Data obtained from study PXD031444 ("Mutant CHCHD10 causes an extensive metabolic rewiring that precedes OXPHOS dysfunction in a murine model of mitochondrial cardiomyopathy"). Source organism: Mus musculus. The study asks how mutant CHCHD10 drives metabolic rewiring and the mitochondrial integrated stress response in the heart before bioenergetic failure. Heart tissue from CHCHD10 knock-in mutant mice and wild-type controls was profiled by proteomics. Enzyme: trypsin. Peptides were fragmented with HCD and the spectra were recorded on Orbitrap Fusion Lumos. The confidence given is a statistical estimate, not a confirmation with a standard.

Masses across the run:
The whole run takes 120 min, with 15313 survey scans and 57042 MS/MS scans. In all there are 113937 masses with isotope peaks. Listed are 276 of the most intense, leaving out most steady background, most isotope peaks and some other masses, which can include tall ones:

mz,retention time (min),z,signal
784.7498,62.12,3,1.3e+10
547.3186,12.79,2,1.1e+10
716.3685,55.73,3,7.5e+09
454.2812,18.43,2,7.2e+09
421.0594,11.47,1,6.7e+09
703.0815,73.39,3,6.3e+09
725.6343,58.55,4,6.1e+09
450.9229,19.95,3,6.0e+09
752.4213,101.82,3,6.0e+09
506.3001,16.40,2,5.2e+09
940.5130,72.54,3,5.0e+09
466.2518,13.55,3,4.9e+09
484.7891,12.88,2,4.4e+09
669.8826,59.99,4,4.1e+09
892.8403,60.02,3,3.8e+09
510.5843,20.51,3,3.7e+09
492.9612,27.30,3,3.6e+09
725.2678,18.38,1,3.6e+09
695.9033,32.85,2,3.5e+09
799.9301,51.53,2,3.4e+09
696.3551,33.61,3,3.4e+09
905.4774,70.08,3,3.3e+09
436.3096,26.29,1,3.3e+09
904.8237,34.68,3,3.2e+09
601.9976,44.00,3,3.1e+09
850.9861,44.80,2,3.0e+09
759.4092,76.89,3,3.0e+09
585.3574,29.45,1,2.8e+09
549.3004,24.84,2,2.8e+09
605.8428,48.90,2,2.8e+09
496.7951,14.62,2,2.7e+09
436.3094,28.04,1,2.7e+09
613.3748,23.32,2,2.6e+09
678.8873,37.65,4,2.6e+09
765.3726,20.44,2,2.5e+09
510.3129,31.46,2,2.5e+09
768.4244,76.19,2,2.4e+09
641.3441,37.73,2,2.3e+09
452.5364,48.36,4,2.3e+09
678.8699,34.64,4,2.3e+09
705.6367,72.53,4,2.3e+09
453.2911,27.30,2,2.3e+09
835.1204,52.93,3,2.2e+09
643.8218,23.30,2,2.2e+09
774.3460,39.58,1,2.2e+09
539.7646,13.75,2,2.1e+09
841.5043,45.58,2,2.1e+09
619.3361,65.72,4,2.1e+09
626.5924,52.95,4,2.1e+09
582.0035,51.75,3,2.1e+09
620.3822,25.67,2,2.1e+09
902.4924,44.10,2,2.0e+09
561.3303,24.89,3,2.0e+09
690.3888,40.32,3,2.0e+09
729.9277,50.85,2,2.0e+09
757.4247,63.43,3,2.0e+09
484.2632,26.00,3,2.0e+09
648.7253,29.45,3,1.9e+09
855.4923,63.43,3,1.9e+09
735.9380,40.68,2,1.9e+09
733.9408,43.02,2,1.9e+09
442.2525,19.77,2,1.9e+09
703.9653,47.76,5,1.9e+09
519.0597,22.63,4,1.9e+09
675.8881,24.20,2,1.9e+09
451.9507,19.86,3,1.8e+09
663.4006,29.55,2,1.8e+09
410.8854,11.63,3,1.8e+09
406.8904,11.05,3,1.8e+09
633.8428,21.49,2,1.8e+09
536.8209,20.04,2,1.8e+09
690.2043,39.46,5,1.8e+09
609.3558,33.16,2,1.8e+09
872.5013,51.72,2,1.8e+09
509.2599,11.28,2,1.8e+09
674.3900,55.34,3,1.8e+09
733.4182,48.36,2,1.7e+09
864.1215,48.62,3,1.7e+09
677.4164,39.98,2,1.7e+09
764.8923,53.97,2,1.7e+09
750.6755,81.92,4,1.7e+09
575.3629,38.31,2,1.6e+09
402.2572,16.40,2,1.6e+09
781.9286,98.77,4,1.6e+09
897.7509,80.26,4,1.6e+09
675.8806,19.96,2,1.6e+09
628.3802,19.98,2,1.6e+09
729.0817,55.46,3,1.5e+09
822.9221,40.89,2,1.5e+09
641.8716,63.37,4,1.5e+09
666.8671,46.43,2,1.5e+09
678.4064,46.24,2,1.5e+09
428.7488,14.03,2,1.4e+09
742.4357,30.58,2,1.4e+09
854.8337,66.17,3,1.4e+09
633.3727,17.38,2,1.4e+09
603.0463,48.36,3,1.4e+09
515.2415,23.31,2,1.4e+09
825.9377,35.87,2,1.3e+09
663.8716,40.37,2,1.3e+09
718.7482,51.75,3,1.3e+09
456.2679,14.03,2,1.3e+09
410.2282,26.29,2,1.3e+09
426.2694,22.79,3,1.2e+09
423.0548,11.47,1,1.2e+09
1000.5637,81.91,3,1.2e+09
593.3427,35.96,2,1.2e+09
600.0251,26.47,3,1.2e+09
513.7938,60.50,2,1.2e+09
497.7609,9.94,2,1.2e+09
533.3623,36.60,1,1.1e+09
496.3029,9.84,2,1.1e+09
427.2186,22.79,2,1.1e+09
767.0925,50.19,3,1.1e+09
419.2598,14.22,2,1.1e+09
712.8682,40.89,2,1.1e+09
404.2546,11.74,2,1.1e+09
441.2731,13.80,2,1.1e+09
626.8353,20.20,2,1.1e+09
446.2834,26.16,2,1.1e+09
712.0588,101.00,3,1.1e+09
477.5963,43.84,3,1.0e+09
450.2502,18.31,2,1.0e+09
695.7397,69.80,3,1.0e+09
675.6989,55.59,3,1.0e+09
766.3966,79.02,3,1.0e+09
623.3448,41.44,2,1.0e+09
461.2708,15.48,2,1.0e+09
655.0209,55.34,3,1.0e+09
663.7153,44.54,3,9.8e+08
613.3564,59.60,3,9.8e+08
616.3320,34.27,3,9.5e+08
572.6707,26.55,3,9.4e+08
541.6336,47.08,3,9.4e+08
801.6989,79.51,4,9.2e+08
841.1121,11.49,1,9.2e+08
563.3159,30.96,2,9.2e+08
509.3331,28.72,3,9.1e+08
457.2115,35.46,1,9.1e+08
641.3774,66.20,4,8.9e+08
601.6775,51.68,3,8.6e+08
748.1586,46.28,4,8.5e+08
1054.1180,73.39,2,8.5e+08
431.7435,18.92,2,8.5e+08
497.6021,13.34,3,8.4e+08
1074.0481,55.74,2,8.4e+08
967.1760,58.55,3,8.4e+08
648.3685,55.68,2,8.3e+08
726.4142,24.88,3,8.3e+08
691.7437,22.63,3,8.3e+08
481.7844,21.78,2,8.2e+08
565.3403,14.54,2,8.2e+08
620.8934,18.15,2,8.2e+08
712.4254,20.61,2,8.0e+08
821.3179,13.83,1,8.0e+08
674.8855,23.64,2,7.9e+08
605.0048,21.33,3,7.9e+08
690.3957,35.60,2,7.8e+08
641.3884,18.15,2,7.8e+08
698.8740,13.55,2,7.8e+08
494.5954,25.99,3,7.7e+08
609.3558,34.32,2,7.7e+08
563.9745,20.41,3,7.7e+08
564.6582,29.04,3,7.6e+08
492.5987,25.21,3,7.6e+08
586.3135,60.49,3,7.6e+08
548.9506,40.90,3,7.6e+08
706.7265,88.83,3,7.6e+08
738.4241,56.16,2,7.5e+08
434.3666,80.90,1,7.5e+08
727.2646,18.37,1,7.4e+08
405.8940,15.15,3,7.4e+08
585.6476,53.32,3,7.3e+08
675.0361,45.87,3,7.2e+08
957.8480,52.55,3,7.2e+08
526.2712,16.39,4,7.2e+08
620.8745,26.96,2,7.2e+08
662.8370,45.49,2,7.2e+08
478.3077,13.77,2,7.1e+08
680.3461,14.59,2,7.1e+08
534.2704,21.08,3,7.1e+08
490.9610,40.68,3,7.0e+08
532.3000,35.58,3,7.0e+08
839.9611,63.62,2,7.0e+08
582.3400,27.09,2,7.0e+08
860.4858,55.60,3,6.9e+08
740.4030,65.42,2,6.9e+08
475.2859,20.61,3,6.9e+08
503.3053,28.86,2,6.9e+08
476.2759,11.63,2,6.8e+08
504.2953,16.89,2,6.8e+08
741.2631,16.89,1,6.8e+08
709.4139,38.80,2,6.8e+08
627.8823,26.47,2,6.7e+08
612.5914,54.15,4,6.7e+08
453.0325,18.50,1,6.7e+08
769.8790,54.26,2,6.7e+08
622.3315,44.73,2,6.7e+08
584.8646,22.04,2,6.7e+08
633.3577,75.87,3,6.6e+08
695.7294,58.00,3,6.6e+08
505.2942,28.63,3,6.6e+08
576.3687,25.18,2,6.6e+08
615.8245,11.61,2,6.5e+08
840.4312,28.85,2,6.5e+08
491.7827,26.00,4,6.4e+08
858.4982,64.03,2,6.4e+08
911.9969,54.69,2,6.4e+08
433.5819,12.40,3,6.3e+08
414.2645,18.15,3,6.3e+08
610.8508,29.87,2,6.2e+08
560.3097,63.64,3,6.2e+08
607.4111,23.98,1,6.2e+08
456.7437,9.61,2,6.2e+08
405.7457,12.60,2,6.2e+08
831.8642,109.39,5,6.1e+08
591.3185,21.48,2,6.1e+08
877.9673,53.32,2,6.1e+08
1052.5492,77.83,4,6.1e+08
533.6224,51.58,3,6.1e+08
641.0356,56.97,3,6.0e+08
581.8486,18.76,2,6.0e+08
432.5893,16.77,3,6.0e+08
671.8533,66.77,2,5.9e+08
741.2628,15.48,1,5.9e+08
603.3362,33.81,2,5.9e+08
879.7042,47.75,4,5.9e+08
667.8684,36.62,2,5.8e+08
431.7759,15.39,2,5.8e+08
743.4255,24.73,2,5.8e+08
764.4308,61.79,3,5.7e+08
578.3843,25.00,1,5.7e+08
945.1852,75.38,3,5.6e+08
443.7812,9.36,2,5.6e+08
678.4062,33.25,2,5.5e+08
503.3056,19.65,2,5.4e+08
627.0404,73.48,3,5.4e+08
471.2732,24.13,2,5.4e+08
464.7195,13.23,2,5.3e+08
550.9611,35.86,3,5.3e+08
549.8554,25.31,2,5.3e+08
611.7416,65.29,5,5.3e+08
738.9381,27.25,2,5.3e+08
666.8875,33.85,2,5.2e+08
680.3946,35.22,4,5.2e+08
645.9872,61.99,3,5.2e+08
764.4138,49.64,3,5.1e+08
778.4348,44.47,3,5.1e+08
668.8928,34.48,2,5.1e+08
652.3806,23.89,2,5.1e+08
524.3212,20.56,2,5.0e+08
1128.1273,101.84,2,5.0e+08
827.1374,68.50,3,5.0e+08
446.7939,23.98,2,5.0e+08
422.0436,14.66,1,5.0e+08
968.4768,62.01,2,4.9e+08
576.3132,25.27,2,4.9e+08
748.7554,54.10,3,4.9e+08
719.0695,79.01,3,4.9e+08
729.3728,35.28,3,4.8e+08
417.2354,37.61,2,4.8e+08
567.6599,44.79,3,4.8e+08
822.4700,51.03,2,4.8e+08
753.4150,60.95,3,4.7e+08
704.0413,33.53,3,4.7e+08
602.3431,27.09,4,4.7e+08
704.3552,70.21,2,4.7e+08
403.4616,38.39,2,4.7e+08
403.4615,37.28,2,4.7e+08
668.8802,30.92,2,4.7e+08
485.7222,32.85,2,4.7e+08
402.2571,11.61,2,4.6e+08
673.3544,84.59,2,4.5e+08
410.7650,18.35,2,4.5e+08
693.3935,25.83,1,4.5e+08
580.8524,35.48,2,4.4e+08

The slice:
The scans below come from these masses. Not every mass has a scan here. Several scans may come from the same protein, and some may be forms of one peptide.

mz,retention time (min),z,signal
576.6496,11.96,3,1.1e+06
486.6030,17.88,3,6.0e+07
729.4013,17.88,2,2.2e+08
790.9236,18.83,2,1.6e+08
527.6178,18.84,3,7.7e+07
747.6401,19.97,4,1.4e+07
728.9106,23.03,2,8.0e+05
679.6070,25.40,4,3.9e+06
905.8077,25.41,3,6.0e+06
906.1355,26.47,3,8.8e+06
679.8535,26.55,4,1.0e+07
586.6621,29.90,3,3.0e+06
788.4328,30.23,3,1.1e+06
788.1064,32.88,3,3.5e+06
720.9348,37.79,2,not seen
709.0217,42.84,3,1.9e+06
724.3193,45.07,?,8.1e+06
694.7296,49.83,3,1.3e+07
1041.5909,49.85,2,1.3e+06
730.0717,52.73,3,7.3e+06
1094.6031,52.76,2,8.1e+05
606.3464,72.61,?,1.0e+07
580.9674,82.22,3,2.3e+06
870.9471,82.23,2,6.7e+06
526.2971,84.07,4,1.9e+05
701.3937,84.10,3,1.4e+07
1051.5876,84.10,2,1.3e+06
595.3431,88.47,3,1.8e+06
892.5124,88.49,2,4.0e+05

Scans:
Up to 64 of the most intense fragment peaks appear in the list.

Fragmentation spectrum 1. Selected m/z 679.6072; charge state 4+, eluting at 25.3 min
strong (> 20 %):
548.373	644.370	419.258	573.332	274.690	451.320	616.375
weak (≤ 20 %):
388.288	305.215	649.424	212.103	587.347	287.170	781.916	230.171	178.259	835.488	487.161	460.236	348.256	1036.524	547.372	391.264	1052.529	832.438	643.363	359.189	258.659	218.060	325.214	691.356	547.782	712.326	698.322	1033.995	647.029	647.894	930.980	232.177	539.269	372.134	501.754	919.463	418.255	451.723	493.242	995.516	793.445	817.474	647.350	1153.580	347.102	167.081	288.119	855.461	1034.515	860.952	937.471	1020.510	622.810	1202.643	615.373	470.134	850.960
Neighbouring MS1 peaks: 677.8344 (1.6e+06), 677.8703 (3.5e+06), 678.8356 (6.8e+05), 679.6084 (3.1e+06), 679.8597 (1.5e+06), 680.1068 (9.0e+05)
Peak assignments:
| m/z | ion |
|---|---|
| 212.103 | internal PN |
| 218.060 | internal GC[Carbamidomethyl] |
| 274.690 | y(2)²⁺ |
| 288.119 | internal GET |
| 305.215 | whole tag |
| 325.214 | y(3)²⁺ |
| 347.102 | internal C[Carbamidomethyl]GE |
| 372.134 | internal PNC[Carbamidomethyl] |
| 391.264 | a(1) |
| 419.258 | b(1) |
| 451.320 | y(1) |
| 487.161 | internal PNC[Carbamidomethyl]D |
| 548.373 | y(2) |
| 573.332 | b(3) |
| 616.375 | a(4) |
| 644.370 | b(4) |
| 649.424 | y(3) |
| 691.356 | y(13)³⁺ |
| 781.916 | b(9)²⁺ |
| 793.445 | y(9)²⁺ |
| 817.474 | y(5)-H2O |
| 832.438 | b(10)²⁺ |
| 835.488 | y(5) |
| 850.960 | y(10)²⁺ |
| 855.461 | b(6) |
| 860.952 | b(11)²⁺ |
| 919.463 | internal PNC[Carbamidomethyl]DK[TMTpro] |
| 930.980 | y(11)²⁺ |
| 995.516 | y(6) |
| 1020.510 | internal PNC[Carbamidomethyl]DK[TMTpro]T |
| 1033.995 | b(14)²⁺ |
| 1036.524 | y(13)²⁺ |
| 1052.529 | y(7) |
| 1153.580 | y(8) |
Best match: [TMTpro]-NPGAPNC[Carbamidomethyl]DK[TMTpro]TGC[Carbamidomethyl]GETPK[TMTpro]
Reliability: 99%

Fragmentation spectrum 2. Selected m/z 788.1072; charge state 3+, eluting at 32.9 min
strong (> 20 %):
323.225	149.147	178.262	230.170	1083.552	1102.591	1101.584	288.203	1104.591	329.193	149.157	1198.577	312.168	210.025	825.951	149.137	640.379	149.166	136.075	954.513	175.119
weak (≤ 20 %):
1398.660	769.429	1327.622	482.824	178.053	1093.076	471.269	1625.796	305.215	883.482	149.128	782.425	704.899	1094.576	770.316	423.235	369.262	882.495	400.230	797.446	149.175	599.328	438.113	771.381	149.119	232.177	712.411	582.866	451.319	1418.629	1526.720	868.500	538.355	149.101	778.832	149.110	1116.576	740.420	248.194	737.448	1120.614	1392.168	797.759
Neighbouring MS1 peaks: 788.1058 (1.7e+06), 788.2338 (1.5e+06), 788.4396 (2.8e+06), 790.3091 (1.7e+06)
Peak assignments:
| m/z | ion |
|---|---|
| 175.119 | y(1) |
| 305.215 | whole tag |
| 312.168 | y(3)-NH3 |
| 329.193 | y(3) |
| 369.262 | b(1)²⁺ |
| 400.230 | y(4) |
| 471.269 | y(5) |
| 482.824 | b(3)²⁺ |
| 582.866 | b(5)²⁺ |
| 599.328 | y(6) |
| 640.379 | b(6)²⁺ |
| 704.899 | b(7)²⁺ |
| 712.411 | y(7) |
| 740.420 | b(8)²⁺ |
| 769.429 | y(8) |
| 782.425 | precursor-NH3³⁺ |
| 797.446 | b(9)²⁺ |
| 825.951 | b(10)²⁺ |
| 882.495 | b(11)²⁺ |
| 883.482 | y(9) |
| 954.513 | y(10) |
| 1083.552 | y(11) |
| 1198.577 | y(12) |
| 1327.622 | y(13) |
| 1398.660 | y(14) |
| 1526.720 | y(15) |
| 1625.796 | y(16) |
Best match: [TMTpro]-K[TMTpro]VQAEDEANGLQAAPGR
Reliability: 99%

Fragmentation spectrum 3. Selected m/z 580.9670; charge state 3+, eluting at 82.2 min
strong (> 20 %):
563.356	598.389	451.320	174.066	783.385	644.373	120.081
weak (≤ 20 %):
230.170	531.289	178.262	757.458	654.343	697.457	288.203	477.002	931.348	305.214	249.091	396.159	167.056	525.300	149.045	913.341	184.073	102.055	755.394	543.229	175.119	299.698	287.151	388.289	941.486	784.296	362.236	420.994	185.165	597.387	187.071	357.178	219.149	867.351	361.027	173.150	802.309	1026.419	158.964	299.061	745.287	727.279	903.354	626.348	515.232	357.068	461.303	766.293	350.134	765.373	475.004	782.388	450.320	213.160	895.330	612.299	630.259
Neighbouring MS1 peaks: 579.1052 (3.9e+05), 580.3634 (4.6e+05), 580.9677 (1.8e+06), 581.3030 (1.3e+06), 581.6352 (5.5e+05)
Peak assignments:
| m/z | ion |
|---|---|
| 102.055 | imm(E) |
| 120.081 | imm(F) |
| 249.091 | b(2) |
| 299.698 | y(2)²⁺ |
| 305.214 | whole tag |
| 350.134 | internal FSD |
| 396.159 | b(3) |
| 451.320 | y(1) |
| 515.232 | a(4) |
| 543.229 | b(4) |
| 598.389 | y(2) |
| 630.259 | b(5) |
| 697.457 | y(3) |
| 727.279 | b(6)-H2O |
| 745.287 | b(6) |
| 784.296 | b(7)-H2O |
| 802.309 | b(7) |
| 867.351 | b(8)-CH4SO |
| 903.354 | a(8) |
| 913.341 | b(8)-H2O |
| 931.348 | b(8) |
| 1026.419 | b(9)-H2O |
Best match: M[Oxidation]TFFSDGELVFK[TMTpro]
Reliability: 99%

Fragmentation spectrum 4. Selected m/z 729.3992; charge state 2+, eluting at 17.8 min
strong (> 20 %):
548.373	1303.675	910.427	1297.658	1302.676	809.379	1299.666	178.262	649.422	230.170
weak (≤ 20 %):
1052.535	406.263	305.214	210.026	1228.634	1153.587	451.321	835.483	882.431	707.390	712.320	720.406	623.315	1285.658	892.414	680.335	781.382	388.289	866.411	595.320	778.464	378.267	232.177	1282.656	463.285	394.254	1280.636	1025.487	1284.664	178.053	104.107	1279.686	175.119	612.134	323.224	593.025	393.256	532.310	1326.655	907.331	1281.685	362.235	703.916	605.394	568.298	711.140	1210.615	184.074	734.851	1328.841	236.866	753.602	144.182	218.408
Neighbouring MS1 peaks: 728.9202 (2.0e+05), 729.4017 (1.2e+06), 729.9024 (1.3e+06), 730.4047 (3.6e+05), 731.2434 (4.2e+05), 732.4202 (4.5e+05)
Compared with scan 1, the neutral mass is about 1257.62 Da lighter. Shared peaks include scan 1's y(1), y(2), y(3), y(5) and y(7).
Peak assignments:
| m/z | ion |
|---|---|
| 305.214 | whole tag |
| 378.267 | a(1) |
| 406.263 | b(1) |
| 451.321 | y(1) |
| 463.285 | b(2) |
| 548.373 | y(2) |
| 595.320 | a(3) |
| 623.315 | b(3) |
| 649.422 | y(3) |
| 680.335 | b(4) |
| 778.464 | y(4) |
| 781.382 | a(5) |
| 809.379 | b(5) |
| 835.483 | y(5) |
| 882.431 | a(6) |
| 892.414 | b(6)-H2O |
| 910.427 | b(6) |
| 1052.535 | y(7) |
Best match: [TMTpro]-TGC[Carbamidomethyl]GETPK[TMTpro]
Reliability: 99%

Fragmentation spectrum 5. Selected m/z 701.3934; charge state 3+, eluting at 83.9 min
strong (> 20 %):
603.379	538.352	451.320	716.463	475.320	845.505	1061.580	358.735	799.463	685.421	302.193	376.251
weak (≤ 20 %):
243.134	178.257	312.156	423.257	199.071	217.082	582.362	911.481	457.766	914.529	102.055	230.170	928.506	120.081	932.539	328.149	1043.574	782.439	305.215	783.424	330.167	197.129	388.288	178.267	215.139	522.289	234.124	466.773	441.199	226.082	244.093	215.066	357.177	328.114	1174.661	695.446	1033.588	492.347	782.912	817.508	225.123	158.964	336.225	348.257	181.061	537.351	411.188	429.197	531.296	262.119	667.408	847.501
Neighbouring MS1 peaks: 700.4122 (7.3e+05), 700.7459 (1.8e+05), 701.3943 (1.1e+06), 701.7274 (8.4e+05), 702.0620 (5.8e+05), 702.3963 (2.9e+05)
Peak assignments:
| m/z | ion |
|---|---|
| 102.055 | imm(E) |
| 120.081 | imm(F) |
| 199.071 | internal ES-H2O |
| 215.139 | internal LE-CO |
| 217.082 | internal ES |
| 225.123 | internal LE-H2O |
| 226.082 | internal EN-H2O |
| 234.124 | internal NF-CO |
| 243.134 | internal LE |
| 244.093 | internal EN |
| 262.119 | internal NF |
| 305.215 | whole tag |
| 312.156 | internal LES-H2O |
| 330.167 | internal LES |
| 348.257 | a(1) |
| 357.177 | internal LEN |
| 376.251 | b(1) |
| 451.320 | y(1) |
| 475.320 | b(2) |
| 538.352 | y(2) |
| 603.379 | b(3) |
| 667.408 | y(3)-H2O |
| 685.421 | y(3) |
| 716.463 | b(4) |
| 782.439 | y(4)-NH3 |
| 799.463 | y(4) |
| 817.508 | a(5) |
| 845.505 | b(5) |
| 911.481 | y(5)-NH3 |
| 914.529 | b(6)-H2O |
| 928.506 | y(5) |
| 932.539 | b(6) |
| 1033.588 | a(7) |
| 1043.574 | b(7)-H2O |
| 1061.580 | b(7) |
| 1174.661 | b(8) |
Best match: [TMTpro]-AVQLESELENFSK[TMTpro]
Reliability: 99%

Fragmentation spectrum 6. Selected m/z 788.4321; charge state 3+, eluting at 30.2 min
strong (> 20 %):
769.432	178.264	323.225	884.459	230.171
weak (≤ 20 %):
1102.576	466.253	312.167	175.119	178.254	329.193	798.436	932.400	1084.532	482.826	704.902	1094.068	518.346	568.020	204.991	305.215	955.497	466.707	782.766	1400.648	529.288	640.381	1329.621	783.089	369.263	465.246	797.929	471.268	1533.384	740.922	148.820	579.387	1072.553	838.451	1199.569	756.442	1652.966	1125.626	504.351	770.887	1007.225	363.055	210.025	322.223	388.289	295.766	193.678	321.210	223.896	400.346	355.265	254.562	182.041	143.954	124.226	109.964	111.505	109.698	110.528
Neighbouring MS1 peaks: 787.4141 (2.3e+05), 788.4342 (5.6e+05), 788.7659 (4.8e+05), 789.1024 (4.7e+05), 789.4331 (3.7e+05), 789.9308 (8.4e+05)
Against scan 2, this peptide measures about 0.97 Da heavier. Shared peaks include scan 2's b(1)²⁺, b(3)²⁺, b(6)²⁺, b(7)²⁺, y(1), y(3), y(5) and y(8). Shifted by that mass, divided by the ion's charge: that scan's b(9)²⁺ to 797.929, y(9) to 884.459, y(10) to 955.497, y(11) to 1084.532, y(12) to 1199.569.
Peak assignments:
| m/z | ion |
|---|---|
| 175.119 | y(1) |
| 305.215 | whole tag |
| 312.167 | y(3)-NH3 |
| 329.193 | y(3) |
| 369.263 | b(1)²⁺ |
| 471.268 | y(5) |
| 482.826 | b(3)²⁺ |
| 518.346 | b(4)²⁺ |
| 640.381 | b(6)²⁺ |
| 704.902 | b(7)²⁺ |
| 769.432 | y(8) |
| 797.929 | b(9)²⁺ |
| 884.459 | y(9) |
| 955.497 | y(10) |
| 1084.532 | y(11) |
| 1199.569 | y(12) |
Best match: [TMTpro]-K[TMTpro]VQAEDEAN[Deamidated]GLQAAPGR
Reliability: 99%

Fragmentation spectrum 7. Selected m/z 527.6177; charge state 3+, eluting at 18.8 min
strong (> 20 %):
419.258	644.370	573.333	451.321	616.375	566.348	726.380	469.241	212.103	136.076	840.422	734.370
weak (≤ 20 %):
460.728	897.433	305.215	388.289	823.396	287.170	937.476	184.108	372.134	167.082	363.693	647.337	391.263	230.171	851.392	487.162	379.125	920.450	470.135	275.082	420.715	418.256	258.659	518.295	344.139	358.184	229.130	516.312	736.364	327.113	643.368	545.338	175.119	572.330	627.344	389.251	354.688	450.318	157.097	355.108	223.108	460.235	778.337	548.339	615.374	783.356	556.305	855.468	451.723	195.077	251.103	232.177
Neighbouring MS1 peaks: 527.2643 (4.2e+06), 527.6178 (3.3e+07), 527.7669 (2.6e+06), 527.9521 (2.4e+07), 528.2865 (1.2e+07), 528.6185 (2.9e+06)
Against scan 1, the neutral mass is about 1134.57 Da lighter. Shared peaks include that scan's b(1), b(3), b(4), b(6) and y(1). Moved by the same mass, divided by the ion's charge: scan 1's y(11)²⁺ to 363.693 (y(3)²⁺ here), y(13)²⁺ to 469.241 (y(5)²⁺ here).
Peak assignments:
| m/z | ion |
|---|---|
| 184.108 | internal PN-CO |
| 212.103 | internal PN |
| 275.082 | internal NC[Carbamidomethyl] |
| 305.215 | whole tag |
| 354.688 | y(3)-H2O²⁺ |
| 363.693 | y(3)²⁺ |
| 372.134 | internal PNC[Carbamidomethyl] |
| 391.263 | a(1) |
| 419.258 | b(1) |
| 420.715 | y(4)²⁺ |
| 451.321 | y(1) |
| 460.235 | y(5)-H2O²⁺ |
| 460.728 | y(5)-NH3²⁺ |
| 469.241 | y(5)²⁺ |
| 487.162 | internal PNC[Carbamidomethyl]D |
| 516.312 | b(2) |
| 545.338 | a(3) |
| 548.339 | y(2)-H2O |
| 556.305 | b(3)-NH3 |
| 566.348 | y(2) |
| 573.333 | b(3) |
| 616.375 | a(4) |
| 627.344 | b(4)-NH3 |
| 644.370 | b(4) |
| 726.380 | y(3) |
| 823.396 | y(4)-NH3 |
| 840.422 | y(4) |
| 855.468 | b(6) |
| 920.450 | y(5)-NH3 |
| 937.476 | y(5) |
Best match: [TMTpro]-NPGAPNC[Carbamidomethyl]DK[TMTpro]
Reliability: 99%

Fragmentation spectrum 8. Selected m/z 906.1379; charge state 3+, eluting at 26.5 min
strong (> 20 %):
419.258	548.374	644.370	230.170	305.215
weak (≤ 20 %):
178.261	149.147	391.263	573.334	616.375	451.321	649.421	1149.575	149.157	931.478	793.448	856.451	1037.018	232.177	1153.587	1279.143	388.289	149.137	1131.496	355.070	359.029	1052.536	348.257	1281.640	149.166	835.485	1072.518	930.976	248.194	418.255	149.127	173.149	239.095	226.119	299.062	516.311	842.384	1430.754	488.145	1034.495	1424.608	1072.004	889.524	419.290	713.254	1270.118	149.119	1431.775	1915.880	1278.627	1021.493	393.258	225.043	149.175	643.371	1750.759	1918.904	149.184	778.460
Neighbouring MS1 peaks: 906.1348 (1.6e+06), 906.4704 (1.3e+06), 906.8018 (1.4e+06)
Against scan 1, the neutral mass is about 0.99 Da heavier. The peaks in common include scan 1's y(1), y(2), y(3), y(5), y(7), y(8), y(9)²⁺ and y(11)²⁺. Shifted by that mass, divided by the ion's charge: that scan's b(6) to 856.451, b(14)²⁺ to 1034.495, y(13)²⁺ to 1037.018.
Peak assignments:
| m/z | ion |
|---|---|
| 226.119 | internal PGA |
| 305.215 | whole tag |
| 391.263 | a(1) |
| 419.258 | b(1) |
| 451.321 | y(1) |
| 488.145 | internal PN[Deamidated]C[Carbamidomethyl]D |
| 516.311 | b(2) |
| 548.374 | y(2) |
| 573.334 | b(3) |
| 616.375 | a(4) |
| 644.370 | b(4) |
| 649.421 | y(3) |
| 778.460 | y(4) |
| 793.448 | y(9)²⁺ |
| 835.485 | y(5) |
| 856.451 | b(6) |
| 930.976 | y(11)²⁺ |
| 931.478 | y(11)²⁺+i |
| 1021.493 | internal PN[Deamidated]C[Carbamidomethyl]DK[TMTpro]T |
| 1034.495 | b(14)²⁺ |
| 1037.018 | y(13)²⁺ |
| 1052.536 | y(7) |
| 1149.575 | y(16)²⁺ |
| 1153.587 | y(8) |
Best match: [TMTpro]-NPGAPN[Deamidated]C[Carbamidomethyl]DK[TMTpro]TGC[Carbamidomethyl]GETPK[TMTpro]
Reliability: 98%

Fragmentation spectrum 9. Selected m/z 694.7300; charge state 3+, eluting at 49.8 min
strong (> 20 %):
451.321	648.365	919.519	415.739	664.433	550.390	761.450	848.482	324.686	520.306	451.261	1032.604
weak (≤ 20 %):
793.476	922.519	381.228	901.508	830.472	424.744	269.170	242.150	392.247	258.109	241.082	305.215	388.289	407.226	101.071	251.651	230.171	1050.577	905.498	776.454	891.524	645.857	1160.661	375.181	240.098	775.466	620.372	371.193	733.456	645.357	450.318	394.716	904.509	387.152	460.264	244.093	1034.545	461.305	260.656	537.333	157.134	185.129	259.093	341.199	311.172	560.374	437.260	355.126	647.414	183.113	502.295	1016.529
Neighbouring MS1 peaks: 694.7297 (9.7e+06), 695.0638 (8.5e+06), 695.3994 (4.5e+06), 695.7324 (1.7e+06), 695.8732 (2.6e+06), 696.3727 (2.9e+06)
Peak assignments:
| m/z | ion |
|---|---|
| 101.071 | imm(Q) |
| 157.134 | internal AL-CO |
| 185.129 | internal AL |
| 240.098 | internal QE-H2O |
| 241.082 | internal EE-H2O |
| 242.150 | internal QL |
| 244.093 | internal EN |
| 258.109 | internal QE |
| 259.093 | internal EE |
| 305.215 | whole tag |
| 371.193 | internal LQE |
| 387.152 | internal QEE |
| 392.247 | b(1) |
| 451.321 | y(1) |
| 502.295 | b(2)-H2O |
| 520.306 | b(2) |
| 550.390 | y(2) |
| 620.372 | a(3) |
| 648.365 | b(3) |
| 664.433 | y(3) |
| 733.456 | a(4) |
| 761.450 | b(4) |
| 775.466 | y(4)-H2O |
| 776.454 | y(4)-NH3 |
| 793.476 | y(4) |
| 830.472 | b(5)-H2O |
| 848.482 | b(5) |
| 891.524 | a(6) |
| 901.508 | b(6)-H2O |
| 904.509 | y(5)-H2O |
| 905.498 | y(5)-NH3 |
| 919.519 | b(6) |
| 922.519 | y(5) |
| 1032.604 | b(7) |
| 1050.577 | y(6) |
| 1160.661 | b(8) |
Best match: [TMTpro]-SQQLSALQEENVK[TMTpro]
Reliability: 99%

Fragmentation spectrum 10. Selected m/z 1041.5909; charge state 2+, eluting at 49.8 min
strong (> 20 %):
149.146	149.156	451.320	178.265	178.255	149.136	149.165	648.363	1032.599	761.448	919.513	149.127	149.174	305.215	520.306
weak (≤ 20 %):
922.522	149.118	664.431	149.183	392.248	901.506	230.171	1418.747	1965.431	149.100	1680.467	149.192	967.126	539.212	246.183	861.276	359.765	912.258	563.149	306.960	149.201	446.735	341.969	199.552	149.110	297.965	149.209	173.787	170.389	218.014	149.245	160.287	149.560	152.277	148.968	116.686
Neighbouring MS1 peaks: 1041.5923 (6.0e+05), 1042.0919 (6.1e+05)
Same neutral mass as scan 9, at another charge and at about the same time. The peaks in common include that scan's b(2), b(3), b(4), b(6), b(7), y(1), y(3) and y(5).
Peak assignments:
| m/z | ion |
|---|---|
| 305.215 | whole tag |
| 392.248 | b(1) |
| 451.320 | y(1) |
| 520.306 | b(2) |
| 648.363 | b(3) |
| 664.431 | y(3) |
| 761.448 | b(4) |
| 901.506 | b(6)-H2O |
| 919.513 | b(6) |
| 922.522 | y(5) |
| 1032.599 | b(7) |
| 1418.747 | b(10) |
Best match: [TMTpro]-SQQLSALQEENVK[TMTpro]
Reliability: 99%

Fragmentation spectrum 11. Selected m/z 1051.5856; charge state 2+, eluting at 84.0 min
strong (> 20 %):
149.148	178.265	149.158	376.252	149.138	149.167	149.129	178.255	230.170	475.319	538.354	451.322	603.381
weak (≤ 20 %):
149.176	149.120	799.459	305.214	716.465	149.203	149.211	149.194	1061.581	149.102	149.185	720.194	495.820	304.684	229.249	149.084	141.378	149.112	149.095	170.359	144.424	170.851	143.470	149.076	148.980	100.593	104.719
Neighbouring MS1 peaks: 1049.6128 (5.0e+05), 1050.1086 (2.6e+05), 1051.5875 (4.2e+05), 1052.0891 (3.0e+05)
Same neutral mass as scan 5, at another charge and at about the same time. Recurring here: that scan's b(1), b(2), b(3), b(4), b(7), y(1), y(2) and y(4).
Peak assignments:
| m/z | ion |
|---|---|
| 305.214 | whole tag |
| 376.252 | b(1) |
| 451.322 | y(1) |
| 475.319 | b(2) |
| 538.354 | y(2) |
| 603.381 | b(3) |
| 716.465 | b(4) |
| 799.459 | y(4) |
| 1061.581 | b(7) |
Best match: [TMTpro]-AVQLESELENFSK[TMTpro]
Reliability: 99%

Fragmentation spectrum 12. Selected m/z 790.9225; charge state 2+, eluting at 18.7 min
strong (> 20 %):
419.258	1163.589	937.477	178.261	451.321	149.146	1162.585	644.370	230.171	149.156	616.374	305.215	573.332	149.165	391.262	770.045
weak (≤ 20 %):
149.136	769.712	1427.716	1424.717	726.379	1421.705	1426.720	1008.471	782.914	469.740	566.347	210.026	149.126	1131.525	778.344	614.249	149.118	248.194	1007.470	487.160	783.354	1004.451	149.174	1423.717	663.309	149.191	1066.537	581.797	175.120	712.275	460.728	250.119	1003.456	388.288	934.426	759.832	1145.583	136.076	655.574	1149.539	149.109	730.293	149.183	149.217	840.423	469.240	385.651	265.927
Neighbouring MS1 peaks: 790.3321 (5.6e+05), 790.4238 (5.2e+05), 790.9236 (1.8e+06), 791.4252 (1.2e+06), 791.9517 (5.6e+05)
The same neutral mass as scan 7, at another charge and at about the same time. Shared peaks include scan 7's b(3), b(4), y(1), y(2), y(3), y(4), y(5) and y(5)²⁺.
Peak assignments:
| m/z | ion |
|---|---|
| 305.215 | whole tag |
| 391.262 | a(1) |
| 419.258 | b(1) |
| 451.321 | y(1) |
| 460.728 | y(5)-NH3²⁺ |
| 469.240 | y(5)²⁺ |
| 487.160 | internal PNC[Carbamidomethyl]D |
| 566.347 | y(2) |
| 573.332 | b(3) |
| 581.797 | y(8)²⁺ |
| 616.374 | a(4) |
| 644.370 | b(4) |
| 726.379 | y(3) |
| 840.423 | y(4) |
| 937.477 | y(5) |
| 1162.585 | y(8) |
Best match: [TMTpro]-NPGAPNC[Carbamidomethyl]DK[TMTpro]
Reliability: 99%

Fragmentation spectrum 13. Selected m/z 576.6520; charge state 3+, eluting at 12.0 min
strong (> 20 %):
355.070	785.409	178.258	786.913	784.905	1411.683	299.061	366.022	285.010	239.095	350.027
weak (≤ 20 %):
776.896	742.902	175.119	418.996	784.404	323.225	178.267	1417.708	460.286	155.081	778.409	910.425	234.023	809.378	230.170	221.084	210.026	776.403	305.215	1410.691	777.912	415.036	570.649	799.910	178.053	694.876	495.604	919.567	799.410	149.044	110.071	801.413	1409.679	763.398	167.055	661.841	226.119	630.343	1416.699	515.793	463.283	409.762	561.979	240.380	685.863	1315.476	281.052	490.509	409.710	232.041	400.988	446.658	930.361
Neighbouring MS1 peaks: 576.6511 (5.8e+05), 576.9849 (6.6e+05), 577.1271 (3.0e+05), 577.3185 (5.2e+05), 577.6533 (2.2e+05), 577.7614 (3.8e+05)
Against scan 4, the neutral mass is about 270.15 Da heavier. Recurring here: scan 4's b(2), b(5) and b(6). Moved by the same mass: that scan's y(3) to 919.567 (y(5) here).
Peak assignments:
| m/z | ion |
|---|---|
| 175.119 | y(1) |
| 305.215 | whole tag |
| 409.762 | y(4)²⁺ |
| 460.286 | y(5)²⁺ |
| 463.283 | b(2) |
| 570.649 | precursor-H2O³⁺ |
| 661.841 | y(9)²⁺ |
| 809.378 | b(5) |
| 910.425 | b(6) |
| 919.567 | y(5) |
Best match: [TMTpro]-TGC[Carbamidomethyl]GETPK[TMTpro]NR
Reliability: 90%

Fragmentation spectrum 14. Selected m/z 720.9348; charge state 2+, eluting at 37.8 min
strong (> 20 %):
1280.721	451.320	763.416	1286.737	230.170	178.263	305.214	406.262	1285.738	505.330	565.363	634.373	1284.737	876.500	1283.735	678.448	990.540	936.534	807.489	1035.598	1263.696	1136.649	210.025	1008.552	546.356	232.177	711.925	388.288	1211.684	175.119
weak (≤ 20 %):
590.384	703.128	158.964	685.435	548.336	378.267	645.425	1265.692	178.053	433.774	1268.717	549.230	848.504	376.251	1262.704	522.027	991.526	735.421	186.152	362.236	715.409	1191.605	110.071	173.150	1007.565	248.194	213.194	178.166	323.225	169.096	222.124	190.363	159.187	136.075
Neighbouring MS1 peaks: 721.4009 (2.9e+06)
Peak assignments:
| m/z | ion |
|---|---|
| 305.214 | whole tag |
| 378.267 | a(1) |
| 406.262 | b(1) |
| 451.320 | y(1) |
| 505.330 | b(2) |
| 548.336 | y(2)-NH3 |
| 565.363 | y(2) |
| 634.373 | b(3) |
| 678.448 | y(3) |
| 711.925 | precursor-H2O²⁺ |
| 735.421 | a(4) |
| 763.416 | b(4) |
| 807.489 | y(4) |
| 848.504 | a(5) |
| 876.500 | b(5) |
| 936.534 | y(5) |
| 990.540 | b(6) |
| 1035.598 | y(6) |
Best match: [TMTpro]-TVEELNK[TMTpro]
Reliability: 99%

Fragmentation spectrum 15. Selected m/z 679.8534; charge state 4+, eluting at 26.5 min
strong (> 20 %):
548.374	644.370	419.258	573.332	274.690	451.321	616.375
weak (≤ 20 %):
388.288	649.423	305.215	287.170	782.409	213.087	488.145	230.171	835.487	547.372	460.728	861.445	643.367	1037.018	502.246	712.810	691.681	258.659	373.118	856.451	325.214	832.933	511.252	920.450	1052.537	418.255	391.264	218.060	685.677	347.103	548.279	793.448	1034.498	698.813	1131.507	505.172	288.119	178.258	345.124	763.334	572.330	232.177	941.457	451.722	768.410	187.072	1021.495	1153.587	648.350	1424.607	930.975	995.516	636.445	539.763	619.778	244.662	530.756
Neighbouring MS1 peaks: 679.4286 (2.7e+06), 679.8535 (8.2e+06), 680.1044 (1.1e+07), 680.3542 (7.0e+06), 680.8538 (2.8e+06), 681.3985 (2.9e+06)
The same neutral mass as scan 8, in a different charge state and at about the same time. Shared peaks include that scan's y(2), y(3), y(5), y(7), y(8), y(9)²⁺, y(11)²⁺ and y(13)²⁺.
Peak assignments:
| m/z | ion |
|---|---|
| 187.072 | internal GE |
| 213.087 | internal PN[Deamidated] |
| 218.060 | internal GC[Carbamidomethyl] |
| 274.690 | y(2)²⁺ |
| 288.119 | internal GET |
| 305.215 | whole tag |
| 325.214 | y(3)²⁺ |
| 347.103 | internal C[Carbamidomethyl]GE |
| 373.118 | internal PN[Deamidated]C[Carbamidomethyl] |
| 391.264 | a(1) |
| 419.258 | b(1) |
| 451.321 | y(1) |
| 488.145 | internal PN[Deamidated]C[Carbamidomethyl]D |
| 548.374 | y(2) |
| 573.332 | b(3) |
| 616.375 | a(4) |
| 644.370 | b(4) |
| 649.423 | y(3) |
| 691.681 | y(13)³⁺ |
| 782.409 | b(9)²⁺ |
| 793.448 | y(9)²⁺ |
| 832.933 | b(10)²⁺ |
| 835.487 | y(5) |
| 856.451 | b(6) |
| 861.445 | b(11)²⁺ |
| 920.450 | internal PN[Deamidated]C[Carbamidomethyl]DK[TMTpro] |
| 930.975 | y(11)²⁺ |
| 941.457 | b(12)²⁺ |
| 995.516 | y(6) |
| 1021.495 | internal PN[Deamidated]C[Carbamidomethyl]DK[TMTpro]T |
| 1034.498 | b(14)²⁺ |
| 1037.018 | y(13)²⁺ |
| 1052.537 | y(7) |
| 1131.507 | b(8) |
| 1153.587 | y(8) |
Best match: [TMTpro]-NPGAPN[Deamidated]C[Carbamidomethyl]DK[TMTpro]TGC[Carbamidomethyl]GETPK[TMTpro]
Reliability: 98%

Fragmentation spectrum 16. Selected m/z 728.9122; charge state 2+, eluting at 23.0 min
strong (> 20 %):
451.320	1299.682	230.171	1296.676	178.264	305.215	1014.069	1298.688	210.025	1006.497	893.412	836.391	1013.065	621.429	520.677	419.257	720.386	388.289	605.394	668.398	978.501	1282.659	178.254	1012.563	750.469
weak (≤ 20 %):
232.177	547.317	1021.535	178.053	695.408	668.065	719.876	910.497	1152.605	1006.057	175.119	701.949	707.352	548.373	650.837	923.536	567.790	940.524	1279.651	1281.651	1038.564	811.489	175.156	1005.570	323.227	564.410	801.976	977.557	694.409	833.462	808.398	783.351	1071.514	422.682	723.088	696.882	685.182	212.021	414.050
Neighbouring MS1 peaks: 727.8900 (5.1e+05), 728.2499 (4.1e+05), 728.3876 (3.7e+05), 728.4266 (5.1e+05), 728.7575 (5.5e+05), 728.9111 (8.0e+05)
Peak assignments:
| m/z | ion |
|---|---|
| 305.215 | whole tag |
| 419.257 | b(1) |
| 451.320 | y(1) |
| 547.317 | b(2) |
| 564.410 | y(2) |
| 621.429 | y(3) |
| 707.352 | b(3) |
| 750.469 | y(4) |
| 808.398 | a(4) |
| 836.391 | b(4) |
| 893.412 | b(5) |
| 910.497 | y(5) |
| 978.501 | a(6) |
| 1006.497 | b(6) |
| 1021.535 | y(6)-NH3 |
| 1038.564 | y(6) |
Best match: [TMTpro]-NQC[Carbamidomethyl]EGIK[TMTpro]
Reliability: 99%

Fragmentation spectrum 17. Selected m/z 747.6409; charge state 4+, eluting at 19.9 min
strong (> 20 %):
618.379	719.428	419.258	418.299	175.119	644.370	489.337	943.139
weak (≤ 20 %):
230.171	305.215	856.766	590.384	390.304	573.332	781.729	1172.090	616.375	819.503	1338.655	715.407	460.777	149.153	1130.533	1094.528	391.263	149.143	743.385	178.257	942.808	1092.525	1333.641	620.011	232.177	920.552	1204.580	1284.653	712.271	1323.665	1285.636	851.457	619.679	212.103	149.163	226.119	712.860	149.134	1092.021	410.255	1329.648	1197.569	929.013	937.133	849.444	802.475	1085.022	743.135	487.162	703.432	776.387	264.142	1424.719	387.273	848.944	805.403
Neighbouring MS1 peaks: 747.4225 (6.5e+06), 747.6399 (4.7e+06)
Peak assignments:
| m/z | ion |
|---|---|
| 175.119 | y(1) |
| 226.119 | internal PGA |
| 305.215 | whole tag |
| 391.263 | a(1) |
| 410.255 | y(4)²⁺ |
| 419.258 | b(1) |
| 460.777 | y(5)²⁺ |
| 487.162 | internal PNC[Carbamidomethyl]D |
| 573.332 | b(3) |
| 616.375 | a(4) |
| 619.679 | y(11)³⁺ |
| 620.011 | y(11)³⁺+i |
| 644.370 | b(4) |
| 712.860 | y(10)²⁺ |
| 743.135 | precursor-NH3⁴⁺ |
| 743.385 | precursor-NH3⁴⁺+i |
| 781.729 | y(15)³⁺ |
| 802.475 | y(4)-NH3 |
| 805.403 | y(16)³⁺ |
| 819.503 | y(4) |
| 856.766 | y(18)³⁺ |
| 920.552 | y(5) |
| 929.013 | y(11)²⁺ |
| 1130.533 | b(8) |
| 1172.090 | y(15)²⁺ |
| 1284.653 | y(18)²⁺ |
| 1323.665 | y(9) |
| 1424.719 | y(10) |
Best match: [TMTpro]-NPGAPNC[Carbamidomethyl]DK[TMTpro]TGC[Carbamidomethyl]GETPK[TMTpro]N[Deamidated]R selected as M+1
Reliability: 55%

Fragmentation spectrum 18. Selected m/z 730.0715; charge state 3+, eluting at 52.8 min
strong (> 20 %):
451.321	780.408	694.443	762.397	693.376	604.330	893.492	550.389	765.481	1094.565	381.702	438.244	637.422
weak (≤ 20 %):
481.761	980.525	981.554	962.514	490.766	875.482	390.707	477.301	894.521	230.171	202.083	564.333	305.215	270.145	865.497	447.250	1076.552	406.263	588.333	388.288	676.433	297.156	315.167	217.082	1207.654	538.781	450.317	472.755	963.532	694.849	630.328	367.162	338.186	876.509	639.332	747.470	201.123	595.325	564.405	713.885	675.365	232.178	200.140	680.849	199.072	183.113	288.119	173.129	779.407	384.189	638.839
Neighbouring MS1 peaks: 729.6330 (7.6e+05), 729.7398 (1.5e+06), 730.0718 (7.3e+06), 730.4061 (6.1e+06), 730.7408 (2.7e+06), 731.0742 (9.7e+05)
Peak assignments:
| m/z | ion |
|---|---|
| 173.129 | internal SI-CO |
| 183.113 | internal SI-H2O |
| 199.072 | internal SE-H2O |
| 201.123 | internal SI |
| 202.083 | internal SN |
| 217.082 | internal SE |
| 288.119 | internal ASE |
| 297.156 | internal ISN-H2O |
| 305.215 | whole tag |
| 315.167 | internal ISN |
| 406.263 | b(1) |
| 451.321 | y(1) |
| 477.301 | b(2) |
| 550.389 | y(2) |
| 564.333 | b(3) |
| 637.422 | y(3) |
| 675.365 | b(4)-H2O |
| 676.433 | y(4)-H2O |
| 693.376 | b(4) |
| 694.443 | y(4) |
| 747.470 | y(5)-H2O |
| 762.397 | b(5)-H2O |
| 765.481 | y(5) |
| 780.408 | b(5) |
| 865.497 | a(6) |
| 875.482 | b(6)-H2O |
| 876.509 | y(6)-H2O |
| 893.492 | b(6) |
| 894.521 | y(6) |
| 962.514 | b(7)-H2O |
| 980.525 | b(7) |
| 981.554 | y(7) |
| 1076.552 | b(8)-H2O |
| 1094.565 | b(8) |
| 1207.654 | b(9) |
Best match: [TMTpro]-TASESISNLSEAGSVK[TMTpro]
Reliability: 99%

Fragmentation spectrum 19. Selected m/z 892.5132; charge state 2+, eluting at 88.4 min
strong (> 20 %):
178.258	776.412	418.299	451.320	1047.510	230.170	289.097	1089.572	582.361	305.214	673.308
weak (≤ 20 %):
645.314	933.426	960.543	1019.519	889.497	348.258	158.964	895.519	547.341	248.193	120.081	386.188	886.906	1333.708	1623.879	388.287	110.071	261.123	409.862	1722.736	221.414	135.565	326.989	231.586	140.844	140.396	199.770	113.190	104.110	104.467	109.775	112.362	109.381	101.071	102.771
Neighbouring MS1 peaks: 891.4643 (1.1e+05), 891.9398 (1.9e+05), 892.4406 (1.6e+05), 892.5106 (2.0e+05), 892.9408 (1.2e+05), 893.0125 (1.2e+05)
Peak assignments:
| m/z | ion |
|---|---|
| 305.214 | whole tag |
| 418.299 | b(1) |
| 451.320 | y(1) |
| 547.341 | b(2) |
| 582.361 | y(2) |
| 776.412 | b(4) |
| 889.497 | b(5) |
| 895.519 | y(5) |
| 960.543 | b(6) |
| 1089.572 | b(7) |
| 1333.708 | b(9) |
Best match: [TMTpro]-LENDIAEIMK[TMTpro]
Reliability: 99%

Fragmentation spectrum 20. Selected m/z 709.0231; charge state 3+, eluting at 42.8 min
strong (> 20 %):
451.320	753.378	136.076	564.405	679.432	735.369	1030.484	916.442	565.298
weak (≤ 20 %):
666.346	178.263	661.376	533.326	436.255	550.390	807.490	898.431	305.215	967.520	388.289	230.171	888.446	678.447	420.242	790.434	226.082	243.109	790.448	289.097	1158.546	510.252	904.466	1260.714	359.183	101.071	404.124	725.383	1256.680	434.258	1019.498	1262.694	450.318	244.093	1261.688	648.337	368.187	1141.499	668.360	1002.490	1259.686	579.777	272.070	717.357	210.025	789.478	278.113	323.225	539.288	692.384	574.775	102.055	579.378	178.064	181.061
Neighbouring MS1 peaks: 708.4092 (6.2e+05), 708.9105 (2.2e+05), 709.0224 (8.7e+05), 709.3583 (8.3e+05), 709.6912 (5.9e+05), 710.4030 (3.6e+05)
Peak assignments:
| m/z | ion |
|---|---|
| 101.071 | imm(Q) |
| 102.055 | imm(E) |
| 136.076 | imm(Y) |
| 243.109 | internal NQ |
| 244.093 | internal QD |
| 278.113 | internal YN |
| 289.097 | internal QC[Carbamidomethyl] |
| 305.215 | whole tag |
| 404.124 | internal C[Carbamidomethyl]QD |
| 436.255 | b(1) |
| 451.320 | y(1) |
| 539.288 | y(6)-H2O²⁺ |
| 564.405 | y(2) |
| 565.298 | b(2) |
| 648.337 | b(3)-H2O |
| 666.346 | b(3) |
| 679.432 | y(3) |
| 725.383 | a(4) |
| 735.369 | b(4)-H2O |
| 753.378 | b(4) |
| 789.478 | y(4)-H2O |
| 807.490 | y(4) |
| 888.446 | a(5) |
| 898.431 | b(5)-H2O |
| 916.442 | b(5) |
| 967.520 | y(5) |
| 1002.490 | a(6) |
| 1030.484 | b(6) |
| 1158.546 | b(7) |
Best match: [TMTpro]-METSYNQC[Carbamidomethyl]QDLK[TMTpro]
Reliability: 99%

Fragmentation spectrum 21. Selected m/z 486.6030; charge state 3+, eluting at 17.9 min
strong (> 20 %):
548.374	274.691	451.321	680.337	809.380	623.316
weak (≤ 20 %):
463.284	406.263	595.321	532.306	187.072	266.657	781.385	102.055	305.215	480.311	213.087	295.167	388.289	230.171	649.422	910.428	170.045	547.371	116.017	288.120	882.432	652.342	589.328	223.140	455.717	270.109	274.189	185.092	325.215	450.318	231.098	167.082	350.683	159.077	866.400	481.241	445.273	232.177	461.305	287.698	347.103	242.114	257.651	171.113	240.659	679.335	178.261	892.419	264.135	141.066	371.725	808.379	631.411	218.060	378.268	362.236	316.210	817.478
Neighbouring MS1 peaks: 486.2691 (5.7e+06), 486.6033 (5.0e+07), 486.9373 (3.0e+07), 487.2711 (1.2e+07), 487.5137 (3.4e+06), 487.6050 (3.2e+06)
The same neutral mass as scan 4, at another charge and at about the same time. The peaks in common include that scan's b(2), b(3), b(4), b(5), b(6), y(1), y(2) and y(3).
Peak assignments:
| m/z | ion |
|---|---|
| 102.055 | imm(E) |
| 159.077 | internal GE-CO |
| 187.072 | internal GE |
| 213.087 | internal ET-H2O |
| 218.060 | internal GC[Carbamidomethyl] |
| 231.098 | internal ET |
| 270.109 | internal GET-H2O |
| 274.691 | y(2)²⁺ |
| 288.120 | internal GET |
| 305.215 | whole tag |
| 316.210 | y(3)-H2O²⁺ |
| 325.215 | y(3)²⁺ |
| 347.103 | internal C[Carbamidomethyl]GE |
| 378.268 | a(1) |
| 406.263 | b(1) |
| 445.273 | b(2)-H2O |
| 451.321 | y(1) |
| 463.284 | b(2) |
| 548.374 | y(2) |
| 595.321 | a(3) |
| 623.316 | b(3) |
| 631.411 | y(3)-H2O |
| 649.422 | y(3) |
| 652.342 | a(4) |
| 680.337 | b(4) |
| 781.385 | a(5) |
| 809.380 | b(5) |
| 817.478 | y(5)-H2O |
| 882.432 | a(6) |
| 892.419 | b(6)-H2O |
| 910.428 | b(6) |
Best match: [TMTpro]-TGC[Carbamidomethyl]GETPK[TMTpro]
Reliability: 99%

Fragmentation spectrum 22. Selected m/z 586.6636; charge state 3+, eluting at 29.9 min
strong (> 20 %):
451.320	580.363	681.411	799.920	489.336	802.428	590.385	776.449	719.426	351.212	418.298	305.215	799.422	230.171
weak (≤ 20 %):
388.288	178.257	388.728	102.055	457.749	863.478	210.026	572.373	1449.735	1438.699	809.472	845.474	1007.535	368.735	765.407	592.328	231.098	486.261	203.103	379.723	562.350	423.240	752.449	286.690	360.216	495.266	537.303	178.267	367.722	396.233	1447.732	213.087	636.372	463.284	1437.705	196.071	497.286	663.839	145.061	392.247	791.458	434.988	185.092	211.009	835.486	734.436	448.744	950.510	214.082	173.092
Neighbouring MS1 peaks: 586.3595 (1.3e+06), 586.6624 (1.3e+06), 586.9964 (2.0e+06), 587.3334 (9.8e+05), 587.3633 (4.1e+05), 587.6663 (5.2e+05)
Peak assignments:
| m/z | ion |
|---|---|
| 102.055 | imm(E) |
| 305.215 | whole tag |
| 368.735 | y(3)²⁺ |
| 451.320 | y(1) |
| 497.286 | y(6)²⁺ |
| 537.303 | b(2) |
| 562.350 | y(2)-H2O |
| 580.363 | y(2) |
| 636.372 | b(3) |
| 765.407 | b(4) |
Best match: [TMTpro]-TMVEAADREK[TMTpro]
Reliability: 99%

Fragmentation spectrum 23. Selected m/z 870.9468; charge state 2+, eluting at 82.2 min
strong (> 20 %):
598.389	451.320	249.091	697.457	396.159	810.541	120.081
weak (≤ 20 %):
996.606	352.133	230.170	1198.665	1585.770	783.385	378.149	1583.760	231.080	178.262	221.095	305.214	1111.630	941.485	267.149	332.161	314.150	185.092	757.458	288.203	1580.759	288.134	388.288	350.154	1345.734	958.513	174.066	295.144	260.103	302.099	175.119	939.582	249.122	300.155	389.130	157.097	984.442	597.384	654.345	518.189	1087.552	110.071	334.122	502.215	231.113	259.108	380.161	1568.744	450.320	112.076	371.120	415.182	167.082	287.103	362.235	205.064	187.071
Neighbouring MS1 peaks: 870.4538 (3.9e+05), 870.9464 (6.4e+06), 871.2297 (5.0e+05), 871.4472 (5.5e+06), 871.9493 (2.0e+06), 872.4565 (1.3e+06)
Same neutral mass as scan 3, at another charge and at about the same time. The peaks in common include that scan's b(2), b(3), y(1), y(2) and y(3).
Peak assignments:
| m/z | ion |
|---|---|
| 120.081 | imm(F) |
| 185.092 | b(2)-CH4SO |
| 187.071 | internal GE |
| 221.095 | a(2) |
| 231.080 | b(2)-H2O |
| 231.113 | internal TF-H2O |
| 249.091 | b(2) |
| 249.122 | internal TF |
| 267.149 | internal FF-CO |
| 295.144 | internal FF |
| 300.155 | internal GEL |
| 302.099 | internal DGE |
| 305.214 | whole tag |
| 332.161 | b(3)-CH4SO |
| 378.149 | b(3)-H2O |
| 389.130 | internal SDGE |
| 396.159 | b(3) |
| 415.182 | internal DGEL |
| 451.320 | y(1) |
| 598.389 | y(2) |
| 697.457 | y(3) |
| 810.541 | y(4) |
| 939.582 | y(5) |
| 996.606 | y(6) |
| 1111.630 | y(7) |
| 1198.665 | y(8) |
| 1345.734 | y(9) |
Best match: M[Oxidation]TFFSDGELVFK[TMTpro]
Reliability: 99%

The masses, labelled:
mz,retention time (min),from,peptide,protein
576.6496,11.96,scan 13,[TMTpro]-TGC[Carbamidomethyl]GETPK[TMTpro]NR,Srl
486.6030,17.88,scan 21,[TMTpro]-TGC[Carbamidomethyl]GETPK[TMTpro],Srl
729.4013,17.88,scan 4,[TMTpro]-TGC[Carbamidomethyl]GETPK[TMTpro],Srl
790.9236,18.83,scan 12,[TMTpro]-NPGAPNC[Carbamidomethyl]DK[TMTpro],Srl
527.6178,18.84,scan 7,[TMTpro]-NPGAPNC[Carbamidomethyl]DK[TMTpro],Srl
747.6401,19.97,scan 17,[TMTpro]-NPGAPNC[Carbamidomethyl]DK[TMTpro]TGC[Carbamidomethyl]GETPK[TMTpro]N[Deamidated]R selected as M+1 (uncertain),"Srl, if the peptide is right"
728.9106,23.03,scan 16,[TMTpro]-NQC[Carbamidomethyl]EGIK[TMTpro],Xpo1
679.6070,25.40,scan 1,[TMTpro]-NPGAPNC[Carbamidomethyl]DK[TMTpro]TGC[Carbamidomethyl]GETPK[TMTpro],Srl
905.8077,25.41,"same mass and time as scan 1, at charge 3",[TMTpro]-NPGAPNC[Carbamidomethyl]DK[TMTpro]TGC[Carbamidomethyl]GETPK[TMTpro],Srl
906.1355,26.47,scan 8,[TMTpro]-NPGAPN[Deamidated]C[Carbamidomethyl]DK[TMTpro]TGC[Carbamidomethyl]GETPK[TMTpro],Srl
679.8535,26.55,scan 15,[TMTpro]-NPGAPN[Deamidated]C[Carbamidomethyl]DK[TMTpro]TGC[Carbamidomethyl]GETPK[TMTpro],Srl
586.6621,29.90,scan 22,[TMTpro]-TMVEAADREK[TMTpro],Clip1
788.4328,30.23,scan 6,[TMTpro]-K[TMTpro]VQAEDEAN[Deamidated]GLQAAPGR,Clip1
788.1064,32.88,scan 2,[TMTpro]-K[TMTpro]VQAEDEANGLQAAPGR,Clip1
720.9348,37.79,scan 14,[TMTpro]-TVEELNK[TMTpro],Clip1
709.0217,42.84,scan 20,[TMTpro]-METSYNQC[Carbamidomethyl]QDLK[TMTpro],Clip1
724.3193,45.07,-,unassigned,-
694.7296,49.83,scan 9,[TMTpro]-SQQLSALQEENVK[TMTpro],Clip1
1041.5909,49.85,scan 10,[TMTpro]-SQQLSALQEENVK[TMTpro],Clip1
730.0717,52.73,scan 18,[TMTpro]-TASESISNLSEAGSVK[TMTpro],Clip1
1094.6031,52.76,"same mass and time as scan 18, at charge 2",[TMTpro]-TASESISNLSEAGSVK[TMTpro],Clip1
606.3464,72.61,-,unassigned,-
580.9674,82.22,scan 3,M[Oxidation]TFFSDGELVFK[TMTpro],Srl
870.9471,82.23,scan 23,M[Oxidation]TFFSDGELVFK[TMTpro],Srl
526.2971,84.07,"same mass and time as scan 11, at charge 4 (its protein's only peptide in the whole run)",[TMTpro]-AVQLESELENFSK[TMTpro],Mfn1 (rests on one peptide)
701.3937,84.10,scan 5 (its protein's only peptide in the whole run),[TMTpro]-AVQLESELENFSK[TMTpro],Mfn1 (rests on one peptide)
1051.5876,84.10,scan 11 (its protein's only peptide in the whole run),[TMTpro]-AVQLESELENFSK[TMTpro],Mfn1 (rests on one peptide)
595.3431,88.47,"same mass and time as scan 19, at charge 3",[TMTpro]-LENDIAEIMK[TMTpro],Clip1
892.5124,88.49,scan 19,[TMTpro]-LENDIAEIMK[TMTpro],Clip1

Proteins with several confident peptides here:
- Scans 1, 3, 4, 7, 8, 12, 13, 15, 21 and 23: 5 peptides of Sarcalumenin (Srl, Q7TQ48). These scans cover residues 357-368 and 450-468 of its 472 residues. Scan 17 may belong here too.
- Scans 2, 6, 9, 10, 14, 18, 19, 20 and 22: 7 peptides of CAP-Gly domain-containing linker protein 1 (Clip1, Q922J3). These scans cover residues 127-143, 190-205, 414-423, 879-888, 968-979, 1086-1092 and 1122-1134 of its 1391 residues.